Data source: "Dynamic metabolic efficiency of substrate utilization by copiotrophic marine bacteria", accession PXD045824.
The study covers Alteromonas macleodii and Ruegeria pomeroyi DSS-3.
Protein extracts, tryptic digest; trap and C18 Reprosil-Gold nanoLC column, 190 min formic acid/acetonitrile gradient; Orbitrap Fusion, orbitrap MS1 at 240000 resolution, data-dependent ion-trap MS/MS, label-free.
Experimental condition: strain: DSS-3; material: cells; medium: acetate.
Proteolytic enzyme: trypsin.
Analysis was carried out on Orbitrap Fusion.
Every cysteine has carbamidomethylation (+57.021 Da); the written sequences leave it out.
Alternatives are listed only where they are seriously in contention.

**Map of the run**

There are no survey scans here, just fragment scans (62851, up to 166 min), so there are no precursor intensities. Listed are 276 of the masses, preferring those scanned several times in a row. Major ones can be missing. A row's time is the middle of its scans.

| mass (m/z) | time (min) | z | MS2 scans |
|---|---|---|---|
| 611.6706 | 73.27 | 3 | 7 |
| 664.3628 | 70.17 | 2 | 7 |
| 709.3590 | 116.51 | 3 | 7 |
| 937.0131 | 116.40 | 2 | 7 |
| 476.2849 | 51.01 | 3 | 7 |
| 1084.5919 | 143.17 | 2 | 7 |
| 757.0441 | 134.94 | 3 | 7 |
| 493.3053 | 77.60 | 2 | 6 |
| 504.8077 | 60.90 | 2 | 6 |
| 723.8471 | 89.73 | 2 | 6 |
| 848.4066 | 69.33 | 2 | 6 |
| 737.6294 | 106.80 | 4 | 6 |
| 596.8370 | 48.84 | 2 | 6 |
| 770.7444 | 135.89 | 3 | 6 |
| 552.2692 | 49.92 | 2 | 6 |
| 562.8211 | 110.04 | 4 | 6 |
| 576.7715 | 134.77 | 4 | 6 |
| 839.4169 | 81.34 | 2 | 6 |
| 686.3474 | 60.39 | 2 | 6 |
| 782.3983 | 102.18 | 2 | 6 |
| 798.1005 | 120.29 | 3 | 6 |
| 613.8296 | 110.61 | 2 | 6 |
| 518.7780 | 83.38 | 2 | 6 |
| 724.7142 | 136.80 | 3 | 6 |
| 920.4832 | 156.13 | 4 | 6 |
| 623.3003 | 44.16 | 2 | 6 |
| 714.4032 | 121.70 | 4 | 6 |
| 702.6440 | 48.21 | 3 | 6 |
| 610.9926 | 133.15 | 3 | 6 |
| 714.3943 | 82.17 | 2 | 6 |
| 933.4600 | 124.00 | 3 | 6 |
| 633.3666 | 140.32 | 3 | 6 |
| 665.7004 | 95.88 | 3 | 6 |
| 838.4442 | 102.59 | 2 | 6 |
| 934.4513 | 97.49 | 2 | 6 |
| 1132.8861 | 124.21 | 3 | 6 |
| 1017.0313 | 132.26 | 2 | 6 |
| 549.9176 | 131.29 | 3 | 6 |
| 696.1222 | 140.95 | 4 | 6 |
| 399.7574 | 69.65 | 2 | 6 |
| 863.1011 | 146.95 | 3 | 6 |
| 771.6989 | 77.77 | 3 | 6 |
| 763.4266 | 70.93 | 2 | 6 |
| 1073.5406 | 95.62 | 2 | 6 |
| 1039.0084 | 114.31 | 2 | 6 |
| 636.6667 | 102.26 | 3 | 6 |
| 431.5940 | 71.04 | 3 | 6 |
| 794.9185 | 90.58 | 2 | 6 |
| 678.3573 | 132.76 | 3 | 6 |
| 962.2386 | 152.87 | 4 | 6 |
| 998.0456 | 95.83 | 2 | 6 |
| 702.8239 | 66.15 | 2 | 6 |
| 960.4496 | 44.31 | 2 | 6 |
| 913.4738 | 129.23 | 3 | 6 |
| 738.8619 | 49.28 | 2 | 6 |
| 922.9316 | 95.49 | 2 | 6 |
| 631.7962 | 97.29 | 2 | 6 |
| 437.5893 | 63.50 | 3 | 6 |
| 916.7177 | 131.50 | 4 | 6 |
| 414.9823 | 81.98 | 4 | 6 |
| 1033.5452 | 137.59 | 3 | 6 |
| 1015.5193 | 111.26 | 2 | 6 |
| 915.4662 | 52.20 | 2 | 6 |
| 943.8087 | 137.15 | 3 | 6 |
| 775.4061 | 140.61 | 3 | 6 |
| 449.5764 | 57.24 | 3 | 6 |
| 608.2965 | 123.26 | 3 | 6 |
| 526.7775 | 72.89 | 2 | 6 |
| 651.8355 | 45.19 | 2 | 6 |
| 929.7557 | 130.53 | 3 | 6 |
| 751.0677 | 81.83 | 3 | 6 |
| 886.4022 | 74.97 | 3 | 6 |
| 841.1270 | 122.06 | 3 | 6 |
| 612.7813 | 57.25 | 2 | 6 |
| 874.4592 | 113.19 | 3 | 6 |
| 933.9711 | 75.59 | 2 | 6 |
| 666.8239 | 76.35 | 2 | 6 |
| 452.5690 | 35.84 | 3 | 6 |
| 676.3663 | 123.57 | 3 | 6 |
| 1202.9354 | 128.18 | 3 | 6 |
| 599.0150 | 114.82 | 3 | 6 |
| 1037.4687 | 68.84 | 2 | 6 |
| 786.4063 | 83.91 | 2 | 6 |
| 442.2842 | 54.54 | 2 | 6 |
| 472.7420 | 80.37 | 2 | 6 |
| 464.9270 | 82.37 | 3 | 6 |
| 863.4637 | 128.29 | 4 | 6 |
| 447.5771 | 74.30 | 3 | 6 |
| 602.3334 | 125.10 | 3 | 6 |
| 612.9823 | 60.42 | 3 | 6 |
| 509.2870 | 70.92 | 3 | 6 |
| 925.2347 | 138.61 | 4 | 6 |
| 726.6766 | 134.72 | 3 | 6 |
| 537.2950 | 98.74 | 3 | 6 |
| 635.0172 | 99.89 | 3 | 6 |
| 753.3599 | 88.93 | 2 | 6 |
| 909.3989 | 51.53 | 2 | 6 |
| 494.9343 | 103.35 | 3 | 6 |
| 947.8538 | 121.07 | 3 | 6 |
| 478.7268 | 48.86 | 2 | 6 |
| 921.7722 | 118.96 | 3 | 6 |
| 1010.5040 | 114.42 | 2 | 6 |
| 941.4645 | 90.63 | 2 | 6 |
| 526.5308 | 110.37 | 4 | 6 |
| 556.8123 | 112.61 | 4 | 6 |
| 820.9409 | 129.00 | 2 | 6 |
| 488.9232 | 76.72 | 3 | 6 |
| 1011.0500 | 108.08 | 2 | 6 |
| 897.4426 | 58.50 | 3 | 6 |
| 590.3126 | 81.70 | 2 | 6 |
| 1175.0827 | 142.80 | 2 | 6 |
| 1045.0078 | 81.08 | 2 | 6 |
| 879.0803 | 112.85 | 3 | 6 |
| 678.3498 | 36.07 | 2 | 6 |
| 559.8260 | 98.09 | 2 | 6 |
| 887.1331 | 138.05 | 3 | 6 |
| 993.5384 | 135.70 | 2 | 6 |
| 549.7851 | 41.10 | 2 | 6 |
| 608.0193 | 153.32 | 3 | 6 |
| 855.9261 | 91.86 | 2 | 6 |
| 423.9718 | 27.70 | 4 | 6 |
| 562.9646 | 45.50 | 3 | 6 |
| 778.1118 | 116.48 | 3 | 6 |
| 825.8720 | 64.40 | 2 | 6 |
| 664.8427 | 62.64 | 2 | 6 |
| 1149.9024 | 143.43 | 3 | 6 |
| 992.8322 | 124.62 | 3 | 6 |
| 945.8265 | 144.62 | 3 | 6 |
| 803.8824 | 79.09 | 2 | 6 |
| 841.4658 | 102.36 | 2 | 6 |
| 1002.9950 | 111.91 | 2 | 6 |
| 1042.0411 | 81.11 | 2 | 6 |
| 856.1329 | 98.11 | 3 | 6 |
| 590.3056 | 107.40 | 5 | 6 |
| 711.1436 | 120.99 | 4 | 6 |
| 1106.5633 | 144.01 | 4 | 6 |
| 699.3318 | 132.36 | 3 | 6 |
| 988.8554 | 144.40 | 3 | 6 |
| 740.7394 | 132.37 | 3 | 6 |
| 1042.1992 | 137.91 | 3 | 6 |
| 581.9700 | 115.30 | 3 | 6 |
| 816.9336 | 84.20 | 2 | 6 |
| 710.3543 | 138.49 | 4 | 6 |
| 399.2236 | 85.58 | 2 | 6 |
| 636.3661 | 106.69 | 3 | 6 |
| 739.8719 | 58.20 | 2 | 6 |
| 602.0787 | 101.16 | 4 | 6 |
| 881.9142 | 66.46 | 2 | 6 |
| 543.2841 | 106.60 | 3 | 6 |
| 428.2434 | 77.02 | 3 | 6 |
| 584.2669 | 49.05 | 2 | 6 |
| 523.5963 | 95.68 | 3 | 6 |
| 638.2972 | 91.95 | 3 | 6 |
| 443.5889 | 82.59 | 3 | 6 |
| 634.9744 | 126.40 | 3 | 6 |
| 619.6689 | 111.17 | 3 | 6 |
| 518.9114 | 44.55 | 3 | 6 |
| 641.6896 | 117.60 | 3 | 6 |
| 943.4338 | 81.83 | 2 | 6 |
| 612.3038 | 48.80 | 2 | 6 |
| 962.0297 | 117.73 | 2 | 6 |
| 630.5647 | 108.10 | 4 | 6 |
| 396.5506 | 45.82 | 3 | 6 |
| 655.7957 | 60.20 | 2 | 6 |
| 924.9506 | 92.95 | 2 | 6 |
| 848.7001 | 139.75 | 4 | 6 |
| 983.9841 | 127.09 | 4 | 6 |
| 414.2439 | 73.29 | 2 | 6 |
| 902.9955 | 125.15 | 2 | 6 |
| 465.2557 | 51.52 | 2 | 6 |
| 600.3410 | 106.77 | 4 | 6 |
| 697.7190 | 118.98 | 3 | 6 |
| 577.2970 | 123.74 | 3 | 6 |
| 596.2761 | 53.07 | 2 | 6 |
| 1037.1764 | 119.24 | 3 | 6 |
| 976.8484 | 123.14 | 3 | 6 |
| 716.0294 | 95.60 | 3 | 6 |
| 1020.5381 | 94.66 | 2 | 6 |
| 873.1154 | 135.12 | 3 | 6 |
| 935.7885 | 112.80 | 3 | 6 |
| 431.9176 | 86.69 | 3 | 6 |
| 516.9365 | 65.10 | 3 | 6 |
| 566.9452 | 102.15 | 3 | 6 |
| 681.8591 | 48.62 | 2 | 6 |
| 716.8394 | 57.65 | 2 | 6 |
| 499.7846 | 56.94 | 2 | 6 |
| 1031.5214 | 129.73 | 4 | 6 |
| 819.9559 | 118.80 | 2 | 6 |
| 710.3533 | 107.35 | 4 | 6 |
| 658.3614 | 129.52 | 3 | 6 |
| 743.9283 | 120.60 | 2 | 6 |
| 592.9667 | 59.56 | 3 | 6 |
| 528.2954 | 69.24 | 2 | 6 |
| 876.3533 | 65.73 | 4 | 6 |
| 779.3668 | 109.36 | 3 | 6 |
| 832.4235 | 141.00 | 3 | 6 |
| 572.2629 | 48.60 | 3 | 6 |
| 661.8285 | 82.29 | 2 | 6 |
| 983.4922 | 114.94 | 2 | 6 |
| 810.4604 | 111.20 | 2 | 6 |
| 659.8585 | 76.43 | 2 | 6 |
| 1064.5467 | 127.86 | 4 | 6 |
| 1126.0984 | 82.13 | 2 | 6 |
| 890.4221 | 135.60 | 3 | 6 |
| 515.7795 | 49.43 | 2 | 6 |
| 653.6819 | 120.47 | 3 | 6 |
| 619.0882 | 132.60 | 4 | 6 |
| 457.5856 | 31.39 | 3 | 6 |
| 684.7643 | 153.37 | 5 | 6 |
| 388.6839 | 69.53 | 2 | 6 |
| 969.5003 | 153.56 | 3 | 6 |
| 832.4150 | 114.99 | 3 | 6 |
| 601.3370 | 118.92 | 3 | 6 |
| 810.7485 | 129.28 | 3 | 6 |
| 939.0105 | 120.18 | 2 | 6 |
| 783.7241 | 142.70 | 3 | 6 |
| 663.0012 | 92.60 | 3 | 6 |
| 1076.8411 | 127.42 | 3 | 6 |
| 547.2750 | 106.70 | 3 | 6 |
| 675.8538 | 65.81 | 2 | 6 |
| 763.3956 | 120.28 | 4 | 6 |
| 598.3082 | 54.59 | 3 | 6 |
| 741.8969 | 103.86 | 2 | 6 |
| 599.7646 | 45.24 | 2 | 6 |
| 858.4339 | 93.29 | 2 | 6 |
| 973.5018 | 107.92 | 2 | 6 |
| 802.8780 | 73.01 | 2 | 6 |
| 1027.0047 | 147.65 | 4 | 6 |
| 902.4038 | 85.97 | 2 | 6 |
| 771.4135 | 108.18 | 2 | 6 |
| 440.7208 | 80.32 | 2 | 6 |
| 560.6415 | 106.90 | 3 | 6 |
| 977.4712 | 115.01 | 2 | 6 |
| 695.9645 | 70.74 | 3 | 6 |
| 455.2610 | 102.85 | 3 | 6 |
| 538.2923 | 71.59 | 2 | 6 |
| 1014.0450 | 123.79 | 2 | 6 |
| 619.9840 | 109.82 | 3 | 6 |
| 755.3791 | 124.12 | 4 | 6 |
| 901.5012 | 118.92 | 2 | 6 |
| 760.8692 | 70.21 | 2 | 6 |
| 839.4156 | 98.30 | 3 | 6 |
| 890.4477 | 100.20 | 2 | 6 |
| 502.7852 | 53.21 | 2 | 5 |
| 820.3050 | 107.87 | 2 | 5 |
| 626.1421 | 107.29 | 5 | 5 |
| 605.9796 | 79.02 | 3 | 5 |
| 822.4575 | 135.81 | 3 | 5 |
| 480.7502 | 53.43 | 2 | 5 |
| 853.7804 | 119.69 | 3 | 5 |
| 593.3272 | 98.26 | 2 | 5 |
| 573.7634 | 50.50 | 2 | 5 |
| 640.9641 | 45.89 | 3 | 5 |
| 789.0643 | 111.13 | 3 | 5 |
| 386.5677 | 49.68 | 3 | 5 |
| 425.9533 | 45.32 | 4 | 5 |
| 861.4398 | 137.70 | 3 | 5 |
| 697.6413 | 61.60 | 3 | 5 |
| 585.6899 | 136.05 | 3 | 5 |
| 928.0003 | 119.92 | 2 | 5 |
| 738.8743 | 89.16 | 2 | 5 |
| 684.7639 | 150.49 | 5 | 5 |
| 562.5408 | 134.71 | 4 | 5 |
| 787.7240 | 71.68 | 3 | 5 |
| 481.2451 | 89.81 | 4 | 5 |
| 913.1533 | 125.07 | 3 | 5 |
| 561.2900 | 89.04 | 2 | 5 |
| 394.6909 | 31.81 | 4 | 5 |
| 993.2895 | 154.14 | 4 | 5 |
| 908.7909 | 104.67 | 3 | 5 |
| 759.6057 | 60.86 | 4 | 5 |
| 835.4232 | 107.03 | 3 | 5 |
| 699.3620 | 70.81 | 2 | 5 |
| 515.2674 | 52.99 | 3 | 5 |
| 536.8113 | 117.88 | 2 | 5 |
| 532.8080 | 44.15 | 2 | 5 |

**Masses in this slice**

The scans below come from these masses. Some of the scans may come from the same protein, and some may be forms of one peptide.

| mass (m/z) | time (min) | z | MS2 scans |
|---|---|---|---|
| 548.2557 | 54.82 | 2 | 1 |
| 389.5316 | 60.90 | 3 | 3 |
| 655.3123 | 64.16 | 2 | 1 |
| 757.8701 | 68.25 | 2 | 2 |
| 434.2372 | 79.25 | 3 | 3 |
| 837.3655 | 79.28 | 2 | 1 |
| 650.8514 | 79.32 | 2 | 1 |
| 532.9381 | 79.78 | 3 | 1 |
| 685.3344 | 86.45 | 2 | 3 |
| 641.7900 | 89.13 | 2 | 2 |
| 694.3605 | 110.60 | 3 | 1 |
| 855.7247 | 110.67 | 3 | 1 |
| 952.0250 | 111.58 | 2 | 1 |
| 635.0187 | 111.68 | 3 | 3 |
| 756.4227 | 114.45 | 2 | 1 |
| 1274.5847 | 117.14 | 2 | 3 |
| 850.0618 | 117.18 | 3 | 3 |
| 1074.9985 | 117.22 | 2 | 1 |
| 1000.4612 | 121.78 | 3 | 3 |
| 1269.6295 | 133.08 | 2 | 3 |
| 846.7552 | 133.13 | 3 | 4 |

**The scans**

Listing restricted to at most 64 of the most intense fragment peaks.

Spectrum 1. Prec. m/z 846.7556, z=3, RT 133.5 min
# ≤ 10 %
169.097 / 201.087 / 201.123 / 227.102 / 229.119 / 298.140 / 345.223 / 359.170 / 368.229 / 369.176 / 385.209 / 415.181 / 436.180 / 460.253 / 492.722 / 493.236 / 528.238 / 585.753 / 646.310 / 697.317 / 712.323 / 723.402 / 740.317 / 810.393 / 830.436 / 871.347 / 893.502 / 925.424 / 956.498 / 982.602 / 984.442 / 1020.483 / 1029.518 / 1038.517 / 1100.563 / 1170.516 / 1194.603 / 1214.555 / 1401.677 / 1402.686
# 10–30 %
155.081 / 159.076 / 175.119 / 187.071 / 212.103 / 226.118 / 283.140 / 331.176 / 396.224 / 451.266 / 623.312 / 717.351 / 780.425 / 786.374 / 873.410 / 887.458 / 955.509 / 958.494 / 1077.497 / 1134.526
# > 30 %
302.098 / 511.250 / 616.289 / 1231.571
Interpreted peaks: internal PG = 155.08; a2 = 159.08; y1 = 175.12; b2 = 187.07; internal DL-CO = 201.12; internal PGG = 212.10; internal PQ = 226.12; internal DL = 229.12; internal PQG = 283.14; b3 = 302.10; internal PGGF = 359.17; internal DIVG = 385.21; internal LPQG = 396.22; b4 = 415.18; y3 = 451.27; internal PQGID = 511.25; y11²⁺ = 616.29; y5 = 623.31; b7 = 697.32; y6 = 786.37; b8 = 810.39; y7 = 873.41; b9 = 925.42; y8 = 1020.48; b10 = 1038.52; y9 = 1077.50; y10 = 1134.53; b12 = 1194.60; y11-NH3 = 1214.56; y11 = 1231.57; y13 = 1401.68; y13 M+1 = 1402.69
Proposed sequence: DADLPQGIDIVGIPGGFSYGDYLR
Estimated confidence: secure

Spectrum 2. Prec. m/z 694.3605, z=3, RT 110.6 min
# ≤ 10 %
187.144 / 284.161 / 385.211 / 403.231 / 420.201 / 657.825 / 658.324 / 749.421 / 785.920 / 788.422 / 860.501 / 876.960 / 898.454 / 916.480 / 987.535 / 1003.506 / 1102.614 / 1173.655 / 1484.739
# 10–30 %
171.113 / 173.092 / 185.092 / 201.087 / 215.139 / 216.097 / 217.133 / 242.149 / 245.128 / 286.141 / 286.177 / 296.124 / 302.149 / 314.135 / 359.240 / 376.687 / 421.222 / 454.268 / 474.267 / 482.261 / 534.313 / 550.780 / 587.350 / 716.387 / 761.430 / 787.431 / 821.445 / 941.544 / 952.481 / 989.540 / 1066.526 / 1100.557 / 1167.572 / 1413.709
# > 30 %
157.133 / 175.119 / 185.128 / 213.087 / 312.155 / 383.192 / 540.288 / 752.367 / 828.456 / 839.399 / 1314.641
Interpreted peaks: a2 = 157.13; internal VA = 171.11; y1 = 175.12; internal SP = 185.09; b2 = 185.13; internal PD = 213.09; internal TN = 216.10; internal DVA = 286.14; b3 = 286.18; internal TPD-H2O = 296.12; internal PDV = 312.16; internal TPD = 314.14; y6²⁺ = 376.69; internal PDVA = 383.19; y3 = 403.23; y7²⁺ = 420.20; internal PDVAV = 482.26; y4 = 540.29; y11²⁺ = 657.83; y11²⁺ M+1 = 658.32; b8-H2O = 749.42; y6 = 752.37; y7 = 839.40; y16²⁺ = 898.45; y8 = 952.48; y9 = 1066.53; y10 = 1167.57; y11 = 1314.64; y12 = 1413.71; y13 = 1484.74
Proposed sequence: ALTPDVAVFTNLSPDHLDR
Estimated confidence: secure
Looks chimeric with: TLIHPAQVEIANTAFAPSEAEIDLAR/4 at m/z 695.12, with b2 = 215.14; y3 = 359.24; y4 = 474.27; y5 = 587.35; y6 = 716.39; b7 = 761.43; y7 = 787.43; b8 = 860.50; b9 = 989.54; y9 = 1003.51; y10 = 1100.56; b11 = 1173.66

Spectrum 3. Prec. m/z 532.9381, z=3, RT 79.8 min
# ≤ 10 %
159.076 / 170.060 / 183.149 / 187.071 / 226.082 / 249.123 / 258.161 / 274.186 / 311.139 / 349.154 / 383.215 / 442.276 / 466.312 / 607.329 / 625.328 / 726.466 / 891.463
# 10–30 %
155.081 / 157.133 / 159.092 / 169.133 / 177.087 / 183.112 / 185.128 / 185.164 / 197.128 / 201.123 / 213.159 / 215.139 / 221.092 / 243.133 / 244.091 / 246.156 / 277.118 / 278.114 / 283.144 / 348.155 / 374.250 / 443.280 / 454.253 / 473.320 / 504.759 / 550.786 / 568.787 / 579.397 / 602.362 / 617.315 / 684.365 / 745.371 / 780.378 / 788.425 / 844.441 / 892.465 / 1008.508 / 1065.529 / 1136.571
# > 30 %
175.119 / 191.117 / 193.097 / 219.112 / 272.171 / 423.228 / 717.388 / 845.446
Interpreted peaks: internal LA-CO = 157.13; internal AD-CO = 159.08; y1 = 175.12; internal LA = 185.13; internal AD = 187.07; a2 = 191.12; internal GY-CO = 193.10; internal EL-CO = 215.14; b2 = 219.11; internal GY = 221.09; internal EL = 243.13; y2 = 246.16; internal FE-CO = 249.12; internal FE = 277.12; internal GYG = 278.11; b3 = 348.16; y3 = 374.25; y8²⁺ = 423.23; y4 = 473.32; y9²⁺ = 504.76; y11²⁺ = 568.79; y5 = 602.36; y12²⁺ = 625.33; y6 = 717.39; y7 = 788.43; y8 = 845.45; y9 = 1008.51; y10 = 1065.53; y11 = 1136.57
Proposed sequence: AFELAGYGADEVKAR
Estimated confidence: secure
Looks chimeric with: ENPVFYVQYAHAR/3 at m/z 531.93, with b2 = 244.09; y3 = 383.22; y4 = 454.25; y5 = 617.32; y6 = 745.37; y7 = 844.44

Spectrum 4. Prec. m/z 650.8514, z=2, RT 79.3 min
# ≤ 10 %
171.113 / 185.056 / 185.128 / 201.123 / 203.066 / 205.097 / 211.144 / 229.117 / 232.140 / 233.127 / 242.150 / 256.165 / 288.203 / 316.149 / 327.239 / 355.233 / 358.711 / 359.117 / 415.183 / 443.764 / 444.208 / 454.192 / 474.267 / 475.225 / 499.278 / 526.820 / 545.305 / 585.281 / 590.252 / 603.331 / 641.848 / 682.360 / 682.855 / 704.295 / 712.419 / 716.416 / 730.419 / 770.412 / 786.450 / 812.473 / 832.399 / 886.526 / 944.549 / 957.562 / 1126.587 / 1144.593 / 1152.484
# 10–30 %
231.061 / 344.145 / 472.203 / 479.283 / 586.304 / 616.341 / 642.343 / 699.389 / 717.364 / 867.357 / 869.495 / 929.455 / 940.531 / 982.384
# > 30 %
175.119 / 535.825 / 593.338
Interpreted peaks: internal GI = 171.11; y1 = 175.12; internal IA = 185.13; internal LS = 201.12; a2 = 203.07; internal DI = 229.12; b2 = 231.06; internal IAG = 242.15; a3 = 316.15; b3 = 344.15; internal IAGI = 355.23; y6²⁺ = 358.71; b4 = 415.18; y8²⁺ = 443.76; a5 = 444.21; b5-H2O = 454.19; b5 = 472.20; y9²⁺ = 479.28; y4-NH3 = 499.28; y10-H2O²⁺ = 526.82; y10²⁺ = 535.83; b6 = 585.28; y5-NH3 = 586.30; y11²⁺ = 593.34; y5 = 603.33; precursor-H2O²⁺ = 641.85; precursor-NH3²⁺ = 642.34; y6-NH3 = 699.39; y6 = 716.42; y7-NH3 = 812.47; y8-NH3 = 869.50; y8 = 886.53; y9-NH3 = 940.53; y9 = 957.56; b11 = 1126.59
Proposed sequence: DDIAGILSANRR
Estimated confidence: secure
Looks chimeric with: FGLDYNDANDR/2 at m/z 650.28, with b2 = 205.10; y4 = 475.23; y5 = 590.25; y6 = 704.30; y7 = 867.36; y8 = 982.38; y10 = 1152.48

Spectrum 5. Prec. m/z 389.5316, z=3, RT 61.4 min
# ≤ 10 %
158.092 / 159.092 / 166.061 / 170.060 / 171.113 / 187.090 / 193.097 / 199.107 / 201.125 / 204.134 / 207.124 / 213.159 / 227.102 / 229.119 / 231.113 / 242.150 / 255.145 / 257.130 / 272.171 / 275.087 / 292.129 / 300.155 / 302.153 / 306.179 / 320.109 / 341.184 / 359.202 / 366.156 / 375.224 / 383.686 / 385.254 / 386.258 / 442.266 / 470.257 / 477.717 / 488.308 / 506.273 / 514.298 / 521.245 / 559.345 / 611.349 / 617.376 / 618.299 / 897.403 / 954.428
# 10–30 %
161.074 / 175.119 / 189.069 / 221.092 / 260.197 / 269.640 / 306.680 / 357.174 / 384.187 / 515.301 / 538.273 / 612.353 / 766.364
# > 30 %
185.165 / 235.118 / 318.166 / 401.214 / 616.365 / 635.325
Interpreted peaks: y1-NH3 = 158.09; internal GM-CO = 161.07; internal LG = 171.11; y1 = 175.12; a2 = 185.17; internal GM = 189.07; internal PE-CO = 199.11; internal PH-CO = 207.12; b2 = 213.16; internal PE = 227.10; internal PH = 235.12; y4²⁺ = 269.64; internal LGM = 302.15; y5²⁺ = 318.17; internal GMM = 320.11; internal MPH = 366.16; b7²⁺ = 383.69; y3-NH3 = 384.19; y8²⁺ = 477.72; y4-NH3 = 521.25; y4 = 538.27; y5-NH3 = 618.30; y5 = 635.33; y7 = 897.40; y8 = 954.43
Proposed sequence: VLGMMPHPER
Estimated confidence: secure

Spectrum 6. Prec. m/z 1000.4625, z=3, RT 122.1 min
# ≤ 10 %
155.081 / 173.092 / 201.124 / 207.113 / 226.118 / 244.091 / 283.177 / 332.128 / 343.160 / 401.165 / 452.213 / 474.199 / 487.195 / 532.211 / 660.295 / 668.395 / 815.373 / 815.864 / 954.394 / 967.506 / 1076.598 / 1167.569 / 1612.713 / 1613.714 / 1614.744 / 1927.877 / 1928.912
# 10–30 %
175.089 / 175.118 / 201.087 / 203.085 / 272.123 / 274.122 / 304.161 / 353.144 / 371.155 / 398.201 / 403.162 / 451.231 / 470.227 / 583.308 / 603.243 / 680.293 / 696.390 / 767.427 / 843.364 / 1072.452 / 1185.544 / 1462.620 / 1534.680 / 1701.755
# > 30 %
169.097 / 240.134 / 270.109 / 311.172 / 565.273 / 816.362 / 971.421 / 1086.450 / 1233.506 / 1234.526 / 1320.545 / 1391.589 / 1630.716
Interpreted peaks: internal PG = 155.08; internal AP = 169.10; internal AE-CO = 173.09; a2 = 175.09; y1 = 175.12; internal AE = 201.09; internal TV = 201.12; b2 = 203.09; y3²⁺ = 226.12; internal APA = 240.13; internal DQ = 244.09; internal PGD = 270.11; internal AEA = 272.12; b3 = 274.12; y2 = 304.16; internal APAA = 311.17; internal MAE = 332.13; internal PGDT = 371.16; internal PAAAS = 398.20; internal AEAE = 401.17; b4 = 403.16; y3 = 451.23; internal PGDTV = 470.23; b5 = 474.20; y4 = 565.27; internal PGDTVL = 583.31; b6 = 603.24; y5 = 680.29; y14²⁺ = 815.86; y6 = 843.36; y7-NH3 = 954.39; y7 = 971.42; b11 = 1072.45; y8 = 1086.45; b12 = 1185.54; y9 = 1233.51; y10 = 1320.55; y11 = 1391.59; y12 = 1462.62; y14-H2O = 1612.71; y14-H2O M+1 = 1613.71; y14 = 1630.72; y15 = 1701.76
Proposed sequence: AMAEAEPGDTVLLAPAAASFDQYDNFER
Estimated confidence: secure

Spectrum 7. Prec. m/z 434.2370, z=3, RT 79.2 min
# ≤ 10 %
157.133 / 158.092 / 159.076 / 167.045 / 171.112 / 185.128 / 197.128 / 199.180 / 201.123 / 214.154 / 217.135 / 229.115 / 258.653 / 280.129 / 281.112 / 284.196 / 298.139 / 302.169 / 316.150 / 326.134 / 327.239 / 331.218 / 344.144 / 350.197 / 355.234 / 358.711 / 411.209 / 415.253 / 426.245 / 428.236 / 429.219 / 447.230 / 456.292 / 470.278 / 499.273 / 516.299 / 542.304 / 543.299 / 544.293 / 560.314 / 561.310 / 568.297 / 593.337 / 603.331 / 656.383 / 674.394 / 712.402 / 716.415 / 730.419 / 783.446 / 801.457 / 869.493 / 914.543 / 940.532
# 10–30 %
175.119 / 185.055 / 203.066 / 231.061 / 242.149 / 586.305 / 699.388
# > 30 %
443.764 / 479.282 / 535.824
The same neutral mass as scan 4, at another charge and at about the same time. Shared peaks include scan 4's y1, y5, y6, y6²⁺, y8²⁺, y9²⁺, y10²⁺ and y11²⁺.
Interpreted peaks: internal IA-CO = 157.13; y1-NH3 = 158.09; internal SA = 159.08; internal GI = 171.11; y1 = 175.12; internal IA = 185.13; internal LS = 201.12; a2 = 203.07; b2 = 231.06; internal IAG = 242.15; y4²⁺ = 258.65; internal GIL = 284.20; y5²⁺ = 302.17; a3 = 316.15; b3-H2O = 326.13; y2 = 331.22; b3 = 344.14; y6-NH3²⁺ = 350.20; internal IAGI = 355.23; y6²⁺ = 358.71; y7²⁺ = 415.25; precursor-H2O³⁺ = 428.24; internal SANR = 429.22; y8²⁺ = 443.76; y9-H2O²⁺ = 470.28; y9²⁺ = 479.28; y4-NH3 = 499.27; y4 = 516.30; y10²⁺ = 535.82; y5-NH3 = 586.31; y11²⁺ = 593.34; y5 = 603.33; y6-NH3 = 699.39; y6 = 716.42; y8-NH3 = 869.49; y9-NH3 = 940.53
Proposed sequence: DDIAGILSANRR
Estimated confidence: secure

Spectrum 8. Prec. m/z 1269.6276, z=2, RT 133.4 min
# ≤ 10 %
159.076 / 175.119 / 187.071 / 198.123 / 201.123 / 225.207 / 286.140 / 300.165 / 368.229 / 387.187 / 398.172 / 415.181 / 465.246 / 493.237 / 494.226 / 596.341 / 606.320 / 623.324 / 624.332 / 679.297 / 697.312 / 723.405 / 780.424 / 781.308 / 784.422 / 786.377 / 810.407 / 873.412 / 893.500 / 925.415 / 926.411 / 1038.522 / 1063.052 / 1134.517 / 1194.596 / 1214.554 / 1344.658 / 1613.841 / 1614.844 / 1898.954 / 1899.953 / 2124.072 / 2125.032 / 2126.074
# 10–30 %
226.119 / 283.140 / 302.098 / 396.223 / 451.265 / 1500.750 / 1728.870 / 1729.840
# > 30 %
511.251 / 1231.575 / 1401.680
Same neutral mass as scan 1, in a different charge state and at about the same time. Recurring here: scan 1's y1, y3, y5, y6, y7, y10, y11 and y13.
Interpreted peaks: a2 = 159.08; y1 = 175.12; b2 = 187.07; internal PQ-CO = 198.12; internal PQ = 226.12; internal PQG = 283.14; internal GID = 286.14; b3 = 302.10; a4 = 387.19; internal LPQG = 396.22; internal FSY = 398.17; b4 = 415.18; y3 = 451.27; b5-H2O = 494.23; internal PQGID = 511.25; y5 = 623.32; internal PQGIDI = 624.33; b7-H2O = 679.30; b7 = 697.31; y6 = 786.38; b8 = 810.41; y7 = 873.41; b9 = 925.42; b10 = 1038.52; y10 = 1134.52; b12 = 1194.60; y11-NH3 = 1214.55; y11 = 1231.58; y12 = 1344.66; y13 = 1401.68; y14 = 1500.75; y15 = 1613.84; y15 M+1 = 1614.84; y16 = 1728.87; y18 = 1898.95; y18 M+1 = 1899.95; y20 = 2124.07
Proposed sequence: DADLPQGIDIVGIPGGFSYGDYLR
Estimated confidence: secure

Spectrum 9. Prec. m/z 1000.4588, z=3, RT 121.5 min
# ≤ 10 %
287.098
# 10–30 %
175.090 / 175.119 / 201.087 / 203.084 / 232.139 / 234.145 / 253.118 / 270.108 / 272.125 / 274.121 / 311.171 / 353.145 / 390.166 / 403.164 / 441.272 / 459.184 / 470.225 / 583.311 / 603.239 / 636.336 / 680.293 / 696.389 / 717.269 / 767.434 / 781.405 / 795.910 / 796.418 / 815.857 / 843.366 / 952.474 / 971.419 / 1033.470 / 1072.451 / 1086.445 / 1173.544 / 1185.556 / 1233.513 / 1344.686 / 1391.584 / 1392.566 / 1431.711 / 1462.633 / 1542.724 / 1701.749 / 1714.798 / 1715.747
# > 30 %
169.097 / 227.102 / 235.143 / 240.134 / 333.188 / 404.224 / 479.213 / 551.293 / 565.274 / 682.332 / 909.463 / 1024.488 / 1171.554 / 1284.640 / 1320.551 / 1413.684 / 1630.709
The same precursor as scan 6. Shared peaks include scan 6's y8, y9, y10, y11, y12, y14, y14²⁺ and y15.
Interpreted peaks: a2 = 175.09; y1 = 175.12; b2 = 203.08; internal APA = 240.13; internal PGD = 270.11; internal AEA = 272.13; b3 = 274.12; internal APAA = 311.17; b4 = 403.16; internal PGDTV = 470.23; y4 = 565.27; internal PGDTVL = 583.31; b6 = 603.24; y5 = 680.29; y14²⁺ = 815.86; y6 = 843.37; y7 = 971.42; b11 = 1072.45; y8 = 1086.45; y9 = 1233.51; y10 = 1320.55; y11 = 1391.58; y12 = 1462.63; y14 = 1630.71; y15 = 1701.75
Proposed sequence: AMAEAEPGDTVLLAPAAASFDQYDNFER
Estimated confidence: secure
Looks chimeric with: ATNGDEELFDQVMFATGR/2 at m/z 1000.95, with y2 = 232.14; y3 = 333.19; y4 = 404.22; b5 = 459.18; y5 = 551.29; y6 = 682.33; b7 = 717.27; y7 = 781.41; y8 = 909.46; y9 = 1024.49; y10 = 1171.55; y11 = 1284.64; y12 = 1413.68; y13 = 1542.72

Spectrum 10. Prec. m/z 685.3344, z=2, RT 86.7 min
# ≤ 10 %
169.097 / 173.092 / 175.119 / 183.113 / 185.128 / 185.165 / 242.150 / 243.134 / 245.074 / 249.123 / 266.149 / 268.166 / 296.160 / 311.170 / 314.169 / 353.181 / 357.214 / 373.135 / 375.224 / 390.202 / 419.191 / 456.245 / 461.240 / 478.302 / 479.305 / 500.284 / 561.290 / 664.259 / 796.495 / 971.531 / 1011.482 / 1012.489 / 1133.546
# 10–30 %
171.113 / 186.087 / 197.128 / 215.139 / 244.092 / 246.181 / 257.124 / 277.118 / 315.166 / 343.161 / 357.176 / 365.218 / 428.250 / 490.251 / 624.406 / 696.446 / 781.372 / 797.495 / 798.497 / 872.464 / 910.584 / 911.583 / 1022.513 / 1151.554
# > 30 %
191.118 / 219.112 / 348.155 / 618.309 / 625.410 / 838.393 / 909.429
Relative to scan 3, the neutral mass is about 227.14 Da lighter. Recurring here: scan 3's b2 and b3. Shifted by that mass: that scan's y4 to 246.18 (y2 here), y5 to 375.22 (y3 here), y6 to 490.25 (y4 here), y7 to 561.29 (y5 here), y8 to 618.31 (y6 here).
Interpreted peaks: internal LA = 185.13; a2 = 191.12; internal EL-CO = 215.14; b2 = 219.11; internal LAG = 242.15; internal EL = 243.13; internal GAD = 244.09; y2 = 246.18; internal FE-CO = 249.12; internal FE = 277.12; internal ELA-H2O = 296.16; internal ELA = 314.17; b3 = 348.16; y3-H2O = 357.21; internal GADE = 373.14; y3 = 375.22; internal FEL = 390.20; b4 = 461.24; y4 = 490.25; y5 = 561.29; y6 = 618.31; y7 = 781.37; y8 = 838.39; y9 = 909.43; y10 = 1022.51; y11-H2O = 1133.55; y11 = 1151.55
Proposed sequence: AFELAGYGADEVK
Estimated confidence: secure

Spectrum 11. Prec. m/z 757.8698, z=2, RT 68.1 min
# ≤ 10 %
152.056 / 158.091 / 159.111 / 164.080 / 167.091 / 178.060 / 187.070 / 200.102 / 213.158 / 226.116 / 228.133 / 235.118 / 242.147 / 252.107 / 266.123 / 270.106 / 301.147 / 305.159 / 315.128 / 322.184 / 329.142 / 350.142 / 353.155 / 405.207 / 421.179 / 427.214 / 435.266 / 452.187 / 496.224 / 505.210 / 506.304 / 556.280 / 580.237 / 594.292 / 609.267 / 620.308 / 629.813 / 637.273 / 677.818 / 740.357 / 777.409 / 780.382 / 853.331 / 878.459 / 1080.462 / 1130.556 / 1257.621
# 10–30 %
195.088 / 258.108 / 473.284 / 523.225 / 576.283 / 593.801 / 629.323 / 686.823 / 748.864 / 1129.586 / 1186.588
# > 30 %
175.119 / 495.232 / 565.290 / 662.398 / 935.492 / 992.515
Interpreted peaks: y1-NH3 = 158.09; internal GH-CO = 167.09; y1 = 175.12; internal AD = 187.07; internal GH = 195.09; internal GVA = 228.13; internal GHG = 252.11; b3 = 258.11; internal AGH = 266.12; a4 = 301.15; y2-NH3 = 305.16; internal ADAG = 315.13; y2 = 322.18; b4 = 329.14; internal HGGT = 353.16; y3 = 435.27; b12-H2O²⁺ = 496.22; b12²⁺ = 505.21; y4 = 506.30; b6 = 523.23; y11-H2O²⁺ = 556.28; y11²⁺ = 565.29; b7 = 580.24; y12²⁺ = 593.80; a8 = 609.27; y13-H2O²⁺ = 620.31; y13²⁺ = 629.32; b8 = 637.27; y6 = 662.40; y14-H2O²⁺ = 677.82; y14²⁺ = 686.82; precursor-H2O²⁺ = 748.86; y7 = 777.41; b10 = 853.33; y8 = 878.46; y9 = 935.49; y10 = 992.52; b13 = 1080.46; y11 = 1129.59; y12 = 1186.59; y13 = 1257.62
Proposed sequence: AADAGHGGTDGVALFR
Estimated confidence: secure

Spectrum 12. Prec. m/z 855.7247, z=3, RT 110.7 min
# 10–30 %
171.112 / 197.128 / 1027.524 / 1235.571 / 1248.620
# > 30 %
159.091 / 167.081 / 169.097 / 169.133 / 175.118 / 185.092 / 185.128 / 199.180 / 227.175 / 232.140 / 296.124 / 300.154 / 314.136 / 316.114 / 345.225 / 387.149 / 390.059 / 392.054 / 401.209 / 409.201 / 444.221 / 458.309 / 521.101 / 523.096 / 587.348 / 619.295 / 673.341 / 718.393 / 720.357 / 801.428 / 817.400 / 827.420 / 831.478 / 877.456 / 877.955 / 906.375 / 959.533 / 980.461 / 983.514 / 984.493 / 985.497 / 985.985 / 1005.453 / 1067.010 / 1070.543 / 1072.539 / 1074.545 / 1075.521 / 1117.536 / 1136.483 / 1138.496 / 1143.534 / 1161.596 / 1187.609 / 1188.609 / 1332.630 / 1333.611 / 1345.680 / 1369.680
Interpreted peaks: y1 = 175.12; internal PSE-H2O = 296.12; internal ELG = 300.15; internal PSE = 314.14; b3 = 316.11; y3 = 345.23; internal PSSD = 387.15; y4 = 458.31; y5 = 587.35; y12²⁺ = 673.34; y6 = 718.39; y7 = 831.48; b8 = 906.38; y8 = 959.53; y10 = 1161.60; y11 = 1248.62; y12 = 1345.68
Proposed sequence: AEDLMM[Oxidation]QAPSEPSSDQLMELGLR at M+1
Estimated confidence: uncertain
Runners-up: AEDLM[Oxidation]MQAPSEPSSDQLMELGLR at M+1 (uncertain)
Localization is not certain.

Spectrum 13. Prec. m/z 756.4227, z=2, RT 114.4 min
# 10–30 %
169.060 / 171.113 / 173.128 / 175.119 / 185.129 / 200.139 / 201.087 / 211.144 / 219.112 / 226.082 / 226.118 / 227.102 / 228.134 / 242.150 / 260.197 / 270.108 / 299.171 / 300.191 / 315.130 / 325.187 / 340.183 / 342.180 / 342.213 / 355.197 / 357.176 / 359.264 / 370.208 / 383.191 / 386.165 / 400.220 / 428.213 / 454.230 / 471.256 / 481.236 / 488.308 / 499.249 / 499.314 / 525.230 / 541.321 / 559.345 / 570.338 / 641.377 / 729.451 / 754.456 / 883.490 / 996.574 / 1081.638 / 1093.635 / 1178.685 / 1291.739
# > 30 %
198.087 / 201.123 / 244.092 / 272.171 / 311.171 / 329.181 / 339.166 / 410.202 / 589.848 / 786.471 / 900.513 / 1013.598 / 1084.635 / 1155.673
Interpreted peaks: b2-H2O = 169.06; internal GI = 171.11; internal IA = 185.13; internal LN-CO = 200.14; internal AE = 201.09; b3-H2O = 226.08; internal LN = 228.13; internal GIA = 242.15; b3 = 244.09; y2 = 260.20; internal ALN = 299.17; a4 = 329.18; b4-H2O = 339.17; b4 = 357.18; y3 = 359.26; internal AALN = 370.21; a5 = 400.22; b5-H2O = 410.20; b5 = 428.21; a6 = 471.26; b6-H2O = 481.24; y4 = 488.31; b6 = 499.25; y5 = 559.35; y7 = 729.45; y8 = 786.47; y9-NH3 = 883.49; y9 = 900.51; y10-NH3 = 996.57; y10 = 1013.60; y11 = 1084.64; y12 = 1155.67
Proposed sequence: EGGIAALNGGLAEVLK
Estimated confidence: secure

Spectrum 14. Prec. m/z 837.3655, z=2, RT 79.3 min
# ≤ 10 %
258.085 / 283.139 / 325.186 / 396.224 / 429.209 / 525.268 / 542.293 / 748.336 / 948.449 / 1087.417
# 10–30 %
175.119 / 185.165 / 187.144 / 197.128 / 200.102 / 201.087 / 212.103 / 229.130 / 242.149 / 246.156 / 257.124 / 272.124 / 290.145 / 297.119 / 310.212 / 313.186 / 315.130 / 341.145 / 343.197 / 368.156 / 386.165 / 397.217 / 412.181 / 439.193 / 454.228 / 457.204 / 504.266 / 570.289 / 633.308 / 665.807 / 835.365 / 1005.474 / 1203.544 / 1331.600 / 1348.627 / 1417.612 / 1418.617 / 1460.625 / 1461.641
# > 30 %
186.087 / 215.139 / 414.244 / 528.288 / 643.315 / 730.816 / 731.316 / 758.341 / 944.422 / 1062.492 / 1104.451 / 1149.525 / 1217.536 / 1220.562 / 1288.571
Interpreted peaks: y1 = 175.12; b3 = 186.09; internal AE = 201.09; internal NP = 212.10; y2-NH3 = 229.13; y2 = 246.16; b4 = 257.12; internal AEA = 272.12; internal NPA = 283.14; internal GGAE = 315.13; b5-H2O = 368.16; b5 = 386.17; y4-NH3 = 397.22; y4 = 414.24; a6 = 429.21; b6-H2O = 439.19; b6 = 457.20; y5 = 528.29; a7 = 542.29; b7 = 570.29; y6 = 643.32; y7 = 758.34; y8 = 944.42; y9-NH3 = 1087.42; y9 = 1104.45; y10 = 1217.54; y11 = 1288.57; y12 = 1417.61; y12 M+1 = 1418.62
Proposed sequence: AGGAEALCWDDNPAAR
Estimated confidence: probable

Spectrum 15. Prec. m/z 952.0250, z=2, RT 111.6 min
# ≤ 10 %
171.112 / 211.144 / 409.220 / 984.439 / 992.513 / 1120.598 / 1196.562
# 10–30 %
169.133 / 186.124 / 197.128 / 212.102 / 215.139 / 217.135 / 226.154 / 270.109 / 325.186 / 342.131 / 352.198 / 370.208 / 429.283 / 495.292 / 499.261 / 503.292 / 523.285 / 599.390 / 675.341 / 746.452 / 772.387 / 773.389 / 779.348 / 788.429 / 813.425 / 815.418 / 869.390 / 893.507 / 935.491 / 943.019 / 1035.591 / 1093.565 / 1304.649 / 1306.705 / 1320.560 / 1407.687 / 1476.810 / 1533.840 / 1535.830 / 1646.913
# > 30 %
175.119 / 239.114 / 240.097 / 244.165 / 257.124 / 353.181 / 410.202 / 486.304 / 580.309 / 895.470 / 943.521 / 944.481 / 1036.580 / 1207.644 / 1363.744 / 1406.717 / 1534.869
Interpreted peaks: internal LG = 171.11; internal GK = 186.12; y2-H2O = 226.15; b2-H2O = 239.11; b2-NH3 = 240.10; y2 = 244.17; b2 = 257.12; b3-H2O = 352.20; b3-NH3 = 353.18; b3 = 370.21; b4-H2O = 409.22; b4-NH3 = 410.20; y4 = 429.28; y5 = 486.30; b5-NH3 = 523.29; b6-NH3 = 580.31; y6 = 599.39; y7 = 746.45; y8 = 893.51; precursor-H2O²⁺ = 943.02; precursor-NH3²⁺ = 943.52; b11-H2O = 992.51; y10 = 1035.59; y12 = 1207.64; b13 = 1304.65; y13 = 1306.71; y14 = 1363.74; y15 = 1476.81; y16 = 1533.84; y17 = 1646.91
Proposed sequence: QQLGLGVGDAAFFLGGKPK
Estimated confidence: secure
Looks chimeric with: DNIRPLVIDFMNTNSR/2 at m/z 952.99, with y1 = 175.12; b4 = 499.26; y7 = 869.39; b9 = 1036.58; y10 = 1196.56

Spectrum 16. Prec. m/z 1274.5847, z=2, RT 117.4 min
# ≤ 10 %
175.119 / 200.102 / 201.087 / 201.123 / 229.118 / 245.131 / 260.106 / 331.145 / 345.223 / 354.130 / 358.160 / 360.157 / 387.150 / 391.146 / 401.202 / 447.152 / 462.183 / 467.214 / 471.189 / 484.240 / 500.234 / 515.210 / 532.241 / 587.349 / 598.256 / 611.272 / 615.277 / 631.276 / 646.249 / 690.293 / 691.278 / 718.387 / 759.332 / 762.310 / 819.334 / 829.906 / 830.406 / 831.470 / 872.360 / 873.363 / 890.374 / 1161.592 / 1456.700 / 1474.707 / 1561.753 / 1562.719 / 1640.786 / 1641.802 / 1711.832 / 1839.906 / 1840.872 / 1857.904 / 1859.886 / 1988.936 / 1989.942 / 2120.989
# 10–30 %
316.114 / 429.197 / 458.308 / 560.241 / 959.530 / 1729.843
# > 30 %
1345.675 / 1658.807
Interpreted peaks: y1 = 175.12; internal QA = 200.10; b2 = 201.09; internal DL-CO = 201.12; internal DL = 229.12; internal LM = 245.13; internal MQ = 260.11; b3 = 316.11; internal MQA = 331.15; y3 = 345.22; internal EDL = 358.16; internal DLM = 360.16; internal PSSD = 387.15; internal MMQ = 391.15; a4 = 401.20; b4 = 429.20; y4 = 458.31; internal MMQA = 462.18; internal PSSDQ = 515.21; a5 = 532.24; b5 = 560.24; y5 = 587.35; b6 = 691.28; y6 = 718.39; b7 = 819.33; y15²⁺ = 829.91; y15²⁺ M+1 = 830.41; y7 = 831.47; b8-H2O = 872.36; b8-H2O M+1 = 873.36; b8 = 890.37; y8 = 959.53; y10 = 1161.59; y12 = 1345.68; y13-H2O = 1456.70; y13 = 1474.71; y14 = 1561.75; y15-H2O = 1640.79; y15-H2O M+1 = 1641.80; y15 = 1658.81; y16-H2O = 1711.83; y16 = 1729.84; y17-NH3 = 1840.87; y17 = 1857.90; y18 = 1988.94; y18 M+1 = 1989.94
Proposed sequence: AEDLMMQAPSEPSSDQLMELGLR
Estimated confidence: secure

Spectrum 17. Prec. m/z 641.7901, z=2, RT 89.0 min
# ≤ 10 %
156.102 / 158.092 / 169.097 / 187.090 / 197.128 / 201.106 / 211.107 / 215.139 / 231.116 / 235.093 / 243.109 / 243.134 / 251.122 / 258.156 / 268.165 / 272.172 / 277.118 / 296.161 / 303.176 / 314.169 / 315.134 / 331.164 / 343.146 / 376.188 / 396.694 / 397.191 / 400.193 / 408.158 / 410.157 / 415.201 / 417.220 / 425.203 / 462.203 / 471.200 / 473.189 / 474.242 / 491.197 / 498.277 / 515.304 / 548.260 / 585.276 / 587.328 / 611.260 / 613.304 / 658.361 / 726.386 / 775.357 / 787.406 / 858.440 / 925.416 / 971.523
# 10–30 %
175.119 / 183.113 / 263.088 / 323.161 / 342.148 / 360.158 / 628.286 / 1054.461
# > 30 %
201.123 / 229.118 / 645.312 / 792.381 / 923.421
Interpreted peaks: y1-NH3 = 158.09; y1 = 175.12; a2 = 201.12; b2-H2O = 211.11; b2 = 229.12; internal VM = 231.12; internal MM-CO = 235.09; internal NQ = 243.11; internal MM = 263.09; y2 = 303.18; y5²⁺ = 323.16; b3-H2O = 342.15; b3 = 360.16; y6²⁺ = 396.69; y3-NH3 = 400.19; internal MMF = 410.16; y3 = 417.22; internal PMNQ = 471.20; b4-H2O = 473.19; b4 = 491.20; y4 = 548.26; y5-NH3 = 628.29; y5 = 645.31; y6-NH3 = 775.36; y6 = 792.38; y7 = 923.42; y8 = 1054.46
Proposed sequence: EVMMFPMNQR
Estimated confidence: secure

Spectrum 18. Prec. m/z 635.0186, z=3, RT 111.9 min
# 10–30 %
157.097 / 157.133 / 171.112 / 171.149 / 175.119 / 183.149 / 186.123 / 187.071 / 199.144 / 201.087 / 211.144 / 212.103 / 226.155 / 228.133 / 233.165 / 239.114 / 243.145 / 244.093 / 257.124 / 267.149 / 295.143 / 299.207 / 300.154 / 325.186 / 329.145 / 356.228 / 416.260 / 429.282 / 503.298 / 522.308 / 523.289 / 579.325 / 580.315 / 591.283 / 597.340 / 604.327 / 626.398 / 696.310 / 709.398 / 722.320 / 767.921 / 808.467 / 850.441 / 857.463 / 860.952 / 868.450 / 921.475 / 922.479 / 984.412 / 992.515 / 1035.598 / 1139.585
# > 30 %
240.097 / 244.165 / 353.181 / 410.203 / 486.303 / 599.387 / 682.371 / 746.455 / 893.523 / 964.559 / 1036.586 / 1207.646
The same neutral mass as scan 15, in a different charge state and at about the same time. Shared peaks include scan 15's y2, y4, y5, y6, y7, y8, y10 and y12.
Interpreted peaks: internal GV = 157.10; internal LG = 171.11; internal GK = 186.12; internal DA = 187.07; y2-H2O = 226.16; internal GLG = 228.13; b2-H2O = 239.11; b2-NH3 = 240.10; internal GGK = 243.15; internal GDA = 244.09; y2 = 244.17; b2 = 257.12; internal FF-CO = 267.15; internal FF = 295.14; internal GVGD = 329.15; b3-NH3 = 353.18; internal LGGK = 356.23; b4-NH3 = 410.20; y4 = 429.28; y5 = 486.30; b5-H2O = 522.31; b5-NH3 = 523.29; b6-H2O = 579.33; b6 = 597.34; y6 = 599.39; y12²⁺ = 604.33; y14²⁺ = 682.37; y7 = 746.46; b9-H2O = 850.44; b9 = 868.45; y8 = 893.52; b10-H2O = 921.48; y9 = 964.56; b11-H2O = 992.52; y10 = 1035.60; b12-H2O = 1139.59; y12 = 1207.65
Proposed sequence: QQLGLGVGDAAFFLGGKPK
Estimated confidence: secure

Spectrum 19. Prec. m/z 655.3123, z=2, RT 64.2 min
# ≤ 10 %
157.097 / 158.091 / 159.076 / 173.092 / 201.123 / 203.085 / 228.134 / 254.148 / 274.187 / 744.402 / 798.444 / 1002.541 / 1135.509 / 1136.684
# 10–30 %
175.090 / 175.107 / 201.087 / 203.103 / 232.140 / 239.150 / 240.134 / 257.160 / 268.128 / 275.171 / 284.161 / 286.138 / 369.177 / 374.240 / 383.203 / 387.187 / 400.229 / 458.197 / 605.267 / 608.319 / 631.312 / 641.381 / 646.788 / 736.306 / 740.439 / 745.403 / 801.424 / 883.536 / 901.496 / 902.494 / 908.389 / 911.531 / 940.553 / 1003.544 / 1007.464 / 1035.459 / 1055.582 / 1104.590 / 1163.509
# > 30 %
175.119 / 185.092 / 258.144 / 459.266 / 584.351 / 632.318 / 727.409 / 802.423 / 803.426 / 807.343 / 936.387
Interpreted peaks: y2-H2O = 257.16; y2-NH3 = 258.14; y2 = 275.17; y3 = 374.24; b4 = 458.20; b5 = 605.27; b6 = 736.31; b7 = 807.34; a8 = 908.39; b8 = 936.39; a9 = 1007.46; b9 = 1035.46; y10-H2O = 1135.51; b10 = 1163.51
Proposed sequence: RGEDFMAEVQK
Estimated confidence: secure
Looks chimeric with: VRDSIVAGIPAGR/2 at m/z 655.88, with y1 = 175.12; y2 = 232.14; y4 = 400.23; y8 = 740.44; b8 = 798.44; b9 = 911.53; y10 = 940.55; y11 = 1055.58

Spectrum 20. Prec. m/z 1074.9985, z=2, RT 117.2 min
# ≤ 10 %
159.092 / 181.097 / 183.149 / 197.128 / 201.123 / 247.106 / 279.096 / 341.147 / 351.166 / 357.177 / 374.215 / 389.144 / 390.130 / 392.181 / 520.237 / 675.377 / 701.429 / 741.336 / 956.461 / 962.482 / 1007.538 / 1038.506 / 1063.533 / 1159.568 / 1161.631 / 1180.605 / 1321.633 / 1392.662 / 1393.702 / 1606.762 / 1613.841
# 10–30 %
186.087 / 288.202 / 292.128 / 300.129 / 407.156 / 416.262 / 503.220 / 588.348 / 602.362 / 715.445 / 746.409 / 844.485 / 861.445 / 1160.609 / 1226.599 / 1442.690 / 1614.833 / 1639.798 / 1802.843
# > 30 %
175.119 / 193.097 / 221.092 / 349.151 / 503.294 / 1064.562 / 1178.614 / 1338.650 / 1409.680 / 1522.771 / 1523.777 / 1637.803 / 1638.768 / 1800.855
Interpreted peaks: y1 = 175.12; a2 = 193.10; b2 = 221.09; internal YD = 279.10; y2 = 288.20; internal YQ = 292.13; b3 = 349.15; internal YDL = 392.18; internal QYD = 407.16; y4 = 416.26; y5 = 503.29; internal QYDL = 520.24; y6 = 602.36; y7 = 715.45; y8 = 844.49; y10 = 1064.56; y11-H2O = 1160.61; y11 = 1178.61; y12-NH3 = 1321.63; y12 = 1338.65; y13-NH3 = 1392.66; y13 = 1409.68; y14 = 1522.77; y14 M+1 = 1523.78; y15 = 1637.80; y16 = 1800.86
Proposed sequence: GYQYDLACNGYELVSGAIR
Estimated confidence: secure

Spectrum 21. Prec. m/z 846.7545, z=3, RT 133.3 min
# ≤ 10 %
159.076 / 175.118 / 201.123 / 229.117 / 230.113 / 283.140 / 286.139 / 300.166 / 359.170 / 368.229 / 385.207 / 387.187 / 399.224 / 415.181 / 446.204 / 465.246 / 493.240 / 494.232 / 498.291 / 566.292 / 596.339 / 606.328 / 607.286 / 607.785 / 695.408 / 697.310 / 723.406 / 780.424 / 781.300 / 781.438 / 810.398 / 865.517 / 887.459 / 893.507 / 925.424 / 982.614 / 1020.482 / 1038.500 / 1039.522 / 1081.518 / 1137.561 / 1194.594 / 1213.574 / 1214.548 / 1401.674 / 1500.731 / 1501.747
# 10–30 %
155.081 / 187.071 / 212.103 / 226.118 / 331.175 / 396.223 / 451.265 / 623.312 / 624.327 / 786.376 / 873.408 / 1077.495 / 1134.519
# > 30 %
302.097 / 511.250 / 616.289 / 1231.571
The same neutral mass as scan 8, in a different charge state and at about the same time. The peaks in common include that scan's y3, y5, y6, y7, y10, y11, y13 and y14.
Interpreted peaks: internal PG = 155.08; a2 = 159.08; y1 = 175.12; b2 = 187.07; internal DL-CO = 201.12; internal PGG = 212.10; internal PQ = 226.12; internal DL = 229.12; internal PQG = 283.14; internal GID = 286.14; b3 = 302.10; internal PGGF = 359.17; internal DIVG = 385.21; a4 = 387.19; internal LPQG = 396.22; internal GIDI = 399.22; b4 = 415.18; internal PGGFS = 446.20; y3 = 451.27; internal PQGID = 511.25; y4 = 566.29; y11-H2O²⁺ = 607.29; y11-H2O²⁺ M+1 = 607.79; y11²⁺ = 616.29; y5 = 623.31; b7 = 697.31; y6 = 786.38; b8 = 810.40; y7 = 873.41; b9 = 925.42; y8 = 1020.48; b10 = 1038.50; y9 = 1077.50; y10 = 1134.52; b12 = 1194.59; y11-NH3 = 1214.55; y11 = 1231.57; y13 = 1401.67; y14 = 1500.73; b16-NH3 = 1501.75
Proposed sequence: DADLPQGIDIVGIPGGFSYGDYLR
Estimated confidence: secure

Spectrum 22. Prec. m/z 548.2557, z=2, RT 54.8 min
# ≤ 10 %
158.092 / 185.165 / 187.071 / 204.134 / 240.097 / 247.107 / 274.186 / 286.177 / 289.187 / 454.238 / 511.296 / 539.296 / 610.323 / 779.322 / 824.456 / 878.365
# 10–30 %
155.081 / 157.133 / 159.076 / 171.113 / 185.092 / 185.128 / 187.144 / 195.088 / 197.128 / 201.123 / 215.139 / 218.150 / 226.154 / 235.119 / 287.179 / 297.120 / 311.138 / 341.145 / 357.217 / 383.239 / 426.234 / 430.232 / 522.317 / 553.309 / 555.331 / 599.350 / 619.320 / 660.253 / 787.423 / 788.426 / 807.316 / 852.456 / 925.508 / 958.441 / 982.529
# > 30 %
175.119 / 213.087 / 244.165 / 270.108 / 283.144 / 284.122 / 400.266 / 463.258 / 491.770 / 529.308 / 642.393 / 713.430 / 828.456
Interpreted peaks: b2 = 195.09; y2-NH3 = 201.12; y2 = 218.15; b6-H2O²⁺ = 240.10; y3 = 289.19; b7 = 660.25; b8 = 807.32; b9 = 878.37; y10 = 958.44
Proposed sequence: HGGMGGYFAAK
Estimated confidence: probable
Looks chimeric with: LGPDALEPKR/2 at m/z 548.31, with b2 = 171.11; y1 = 175.12; y3 = 400.27; y4 = 529.31; y5 = 642.39; y6 = 713.43; y7 = 828.46; y8 = 925.51; y9 = 982.53

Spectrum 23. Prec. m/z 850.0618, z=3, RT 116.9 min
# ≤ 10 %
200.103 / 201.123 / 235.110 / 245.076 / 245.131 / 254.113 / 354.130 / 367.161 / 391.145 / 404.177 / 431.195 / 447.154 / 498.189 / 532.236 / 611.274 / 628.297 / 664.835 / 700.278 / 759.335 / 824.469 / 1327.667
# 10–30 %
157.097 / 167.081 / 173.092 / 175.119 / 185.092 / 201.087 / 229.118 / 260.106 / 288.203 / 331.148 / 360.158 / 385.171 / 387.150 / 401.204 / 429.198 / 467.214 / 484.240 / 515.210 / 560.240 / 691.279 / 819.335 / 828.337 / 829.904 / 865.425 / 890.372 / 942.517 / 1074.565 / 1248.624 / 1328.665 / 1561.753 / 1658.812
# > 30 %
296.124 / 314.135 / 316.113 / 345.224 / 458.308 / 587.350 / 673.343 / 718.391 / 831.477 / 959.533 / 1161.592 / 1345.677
Same neutral mass as scan 16, in a different charge state. Shared peaks include that scan's y6, y7, y8, y10, y12, y14, y15 and y15²⁺.
Interpreted peaks: internal PS-CO = 157.10; internal PS-H2O = 167.08; a2 = 173.09; y1 = 175.12; internal PS = 185.09; internal QA = 200.10; b2 = 201.09; internal DL-CO = 201.12; internal DL = 229.12; internal ED = 245.08; internal LM = 245.13; internal MQ = 260.11; y2 = 288.20; internal PSE-H2O = 296.12; internal PSE = 314.14; b3 = 316.11; y3 = 345.22; internal DLM = 360.16; internal APSE = 385.17; internal PSSD = 387.15; internal MMQ = 391.15; a4 = 401.20; b4 = 429.20; internal MELG = 431.20; y4 = 458.31; internal PSSDQ = 515.21; b5 = 560.24; y5 = 587.35; internal PSSDQL = 628.30; y12-NH3²⁺ = 664.84; y12²⁺ = 673.34; b6 = 691.28; y6 = 718.39; b7 = 819.34; y15²⁺ = 829.90; y7 = 831.48; y16²⁺ = 865.43; b8 = 890.37; y8 = 959.53; y9 = 1074.57; y10 = 1161.59; y11 = 1248.62; y12-H2O = 1327.67; y12-H2O M+1 = 1328.67; y12 = 1345.68; y14 = 1561.75; y15 = 1658.81
Proposed sequence: AEDLMMQAPSEPSSDQLMELGLR
Estimated confidence: secure

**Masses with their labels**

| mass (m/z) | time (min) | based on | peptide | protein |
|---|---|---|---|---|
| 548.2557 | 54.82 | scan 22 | HGGMGGYFAAK | murD |
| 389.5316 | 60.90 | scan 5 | VLGMMPHPER | purQ |
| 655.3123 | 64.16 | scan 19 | RGEDFMAEVQK | murD |
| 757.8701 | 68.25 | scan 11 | AADAGHGGTDGVALFR | purQ |
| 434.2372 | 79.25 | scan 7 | DDIAGILSANRR | purQ |
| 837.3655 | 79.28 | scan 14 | AGGAEALCWDDNPAAR | murD |
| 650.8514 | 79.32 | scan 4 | DDIAGILSANRR | purQ |
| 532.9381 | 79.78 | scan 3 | AFELAGYGADEVKAR | aspS |
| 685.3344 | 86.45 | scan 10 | AFELAGYGADEVK | aspS |
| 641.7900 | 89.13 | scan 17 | EVMMFPMNQR | aspS |
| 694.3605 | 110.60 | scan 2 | ALTPDVAVFTNLSPDHLDR | murD |
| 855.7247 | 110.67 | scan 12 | AEDLMM[Oxidation]QAPSEPSSDQLMELGLR at M+1 (site uncertain) | aspS |
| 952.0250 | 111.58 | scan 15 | QQLGLGVGDAAFFLGGKPK | aspS |
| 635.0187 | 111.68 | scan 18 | QQLGLGVGDAAFFLGGKPK | aspS |
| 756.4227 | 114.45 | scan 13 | EGGIAALNGGLAEVLK | murD |
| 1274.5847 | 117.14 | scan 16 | AEDLMMQAPSEPSSDQLMELGLR | aspS |
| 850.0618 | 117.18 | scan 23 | AEDLMMQAPSEPSSDQLMELGLR | aspS |
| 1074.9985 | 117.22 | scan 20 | GYQYDLACNGYELVSGAIR | aspS |
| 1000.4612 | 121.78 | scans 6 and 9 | AMAEAEPGDTVLLAPAAASFDQYDNFER | murD |
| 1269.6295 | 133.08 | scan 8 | DADLPQGIDIVGIPGGFSYGDYLR | purQ |
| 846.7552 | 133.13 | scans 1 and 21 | DADLPQGIDIVGIPGGFSYGDYLR | purQ |

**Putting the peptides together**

- Scans 1, 4, 5, 7, 8, 11 and 21: 4 peptides of Phosphoribosylformylglycinamidine synthase subunit PurQ (purQ, Q5LS78). These scans cover residues 35-58 and 176-213 of its 222 residues.
- Scans 2, 6, 9, 13, 14, 19 and 22: 6 peptides of UDP-N-acetylmuramoylalanine--D-glutamate ligase (murD, Q5LU71). These scans cover residues 30-45, 185-214, 377-392 and 424-462 of its 466 residues.
- Scans 3, 10, 12, 15, 16, 17, 18, 20 and 23: 6 peptides of Aspartate--tRNA(Asp/Asn) ligase (aspS, Q5LUX6). These scans cover residues 388-406, 477-495, 505-519 and 556-588 of its 593 residues.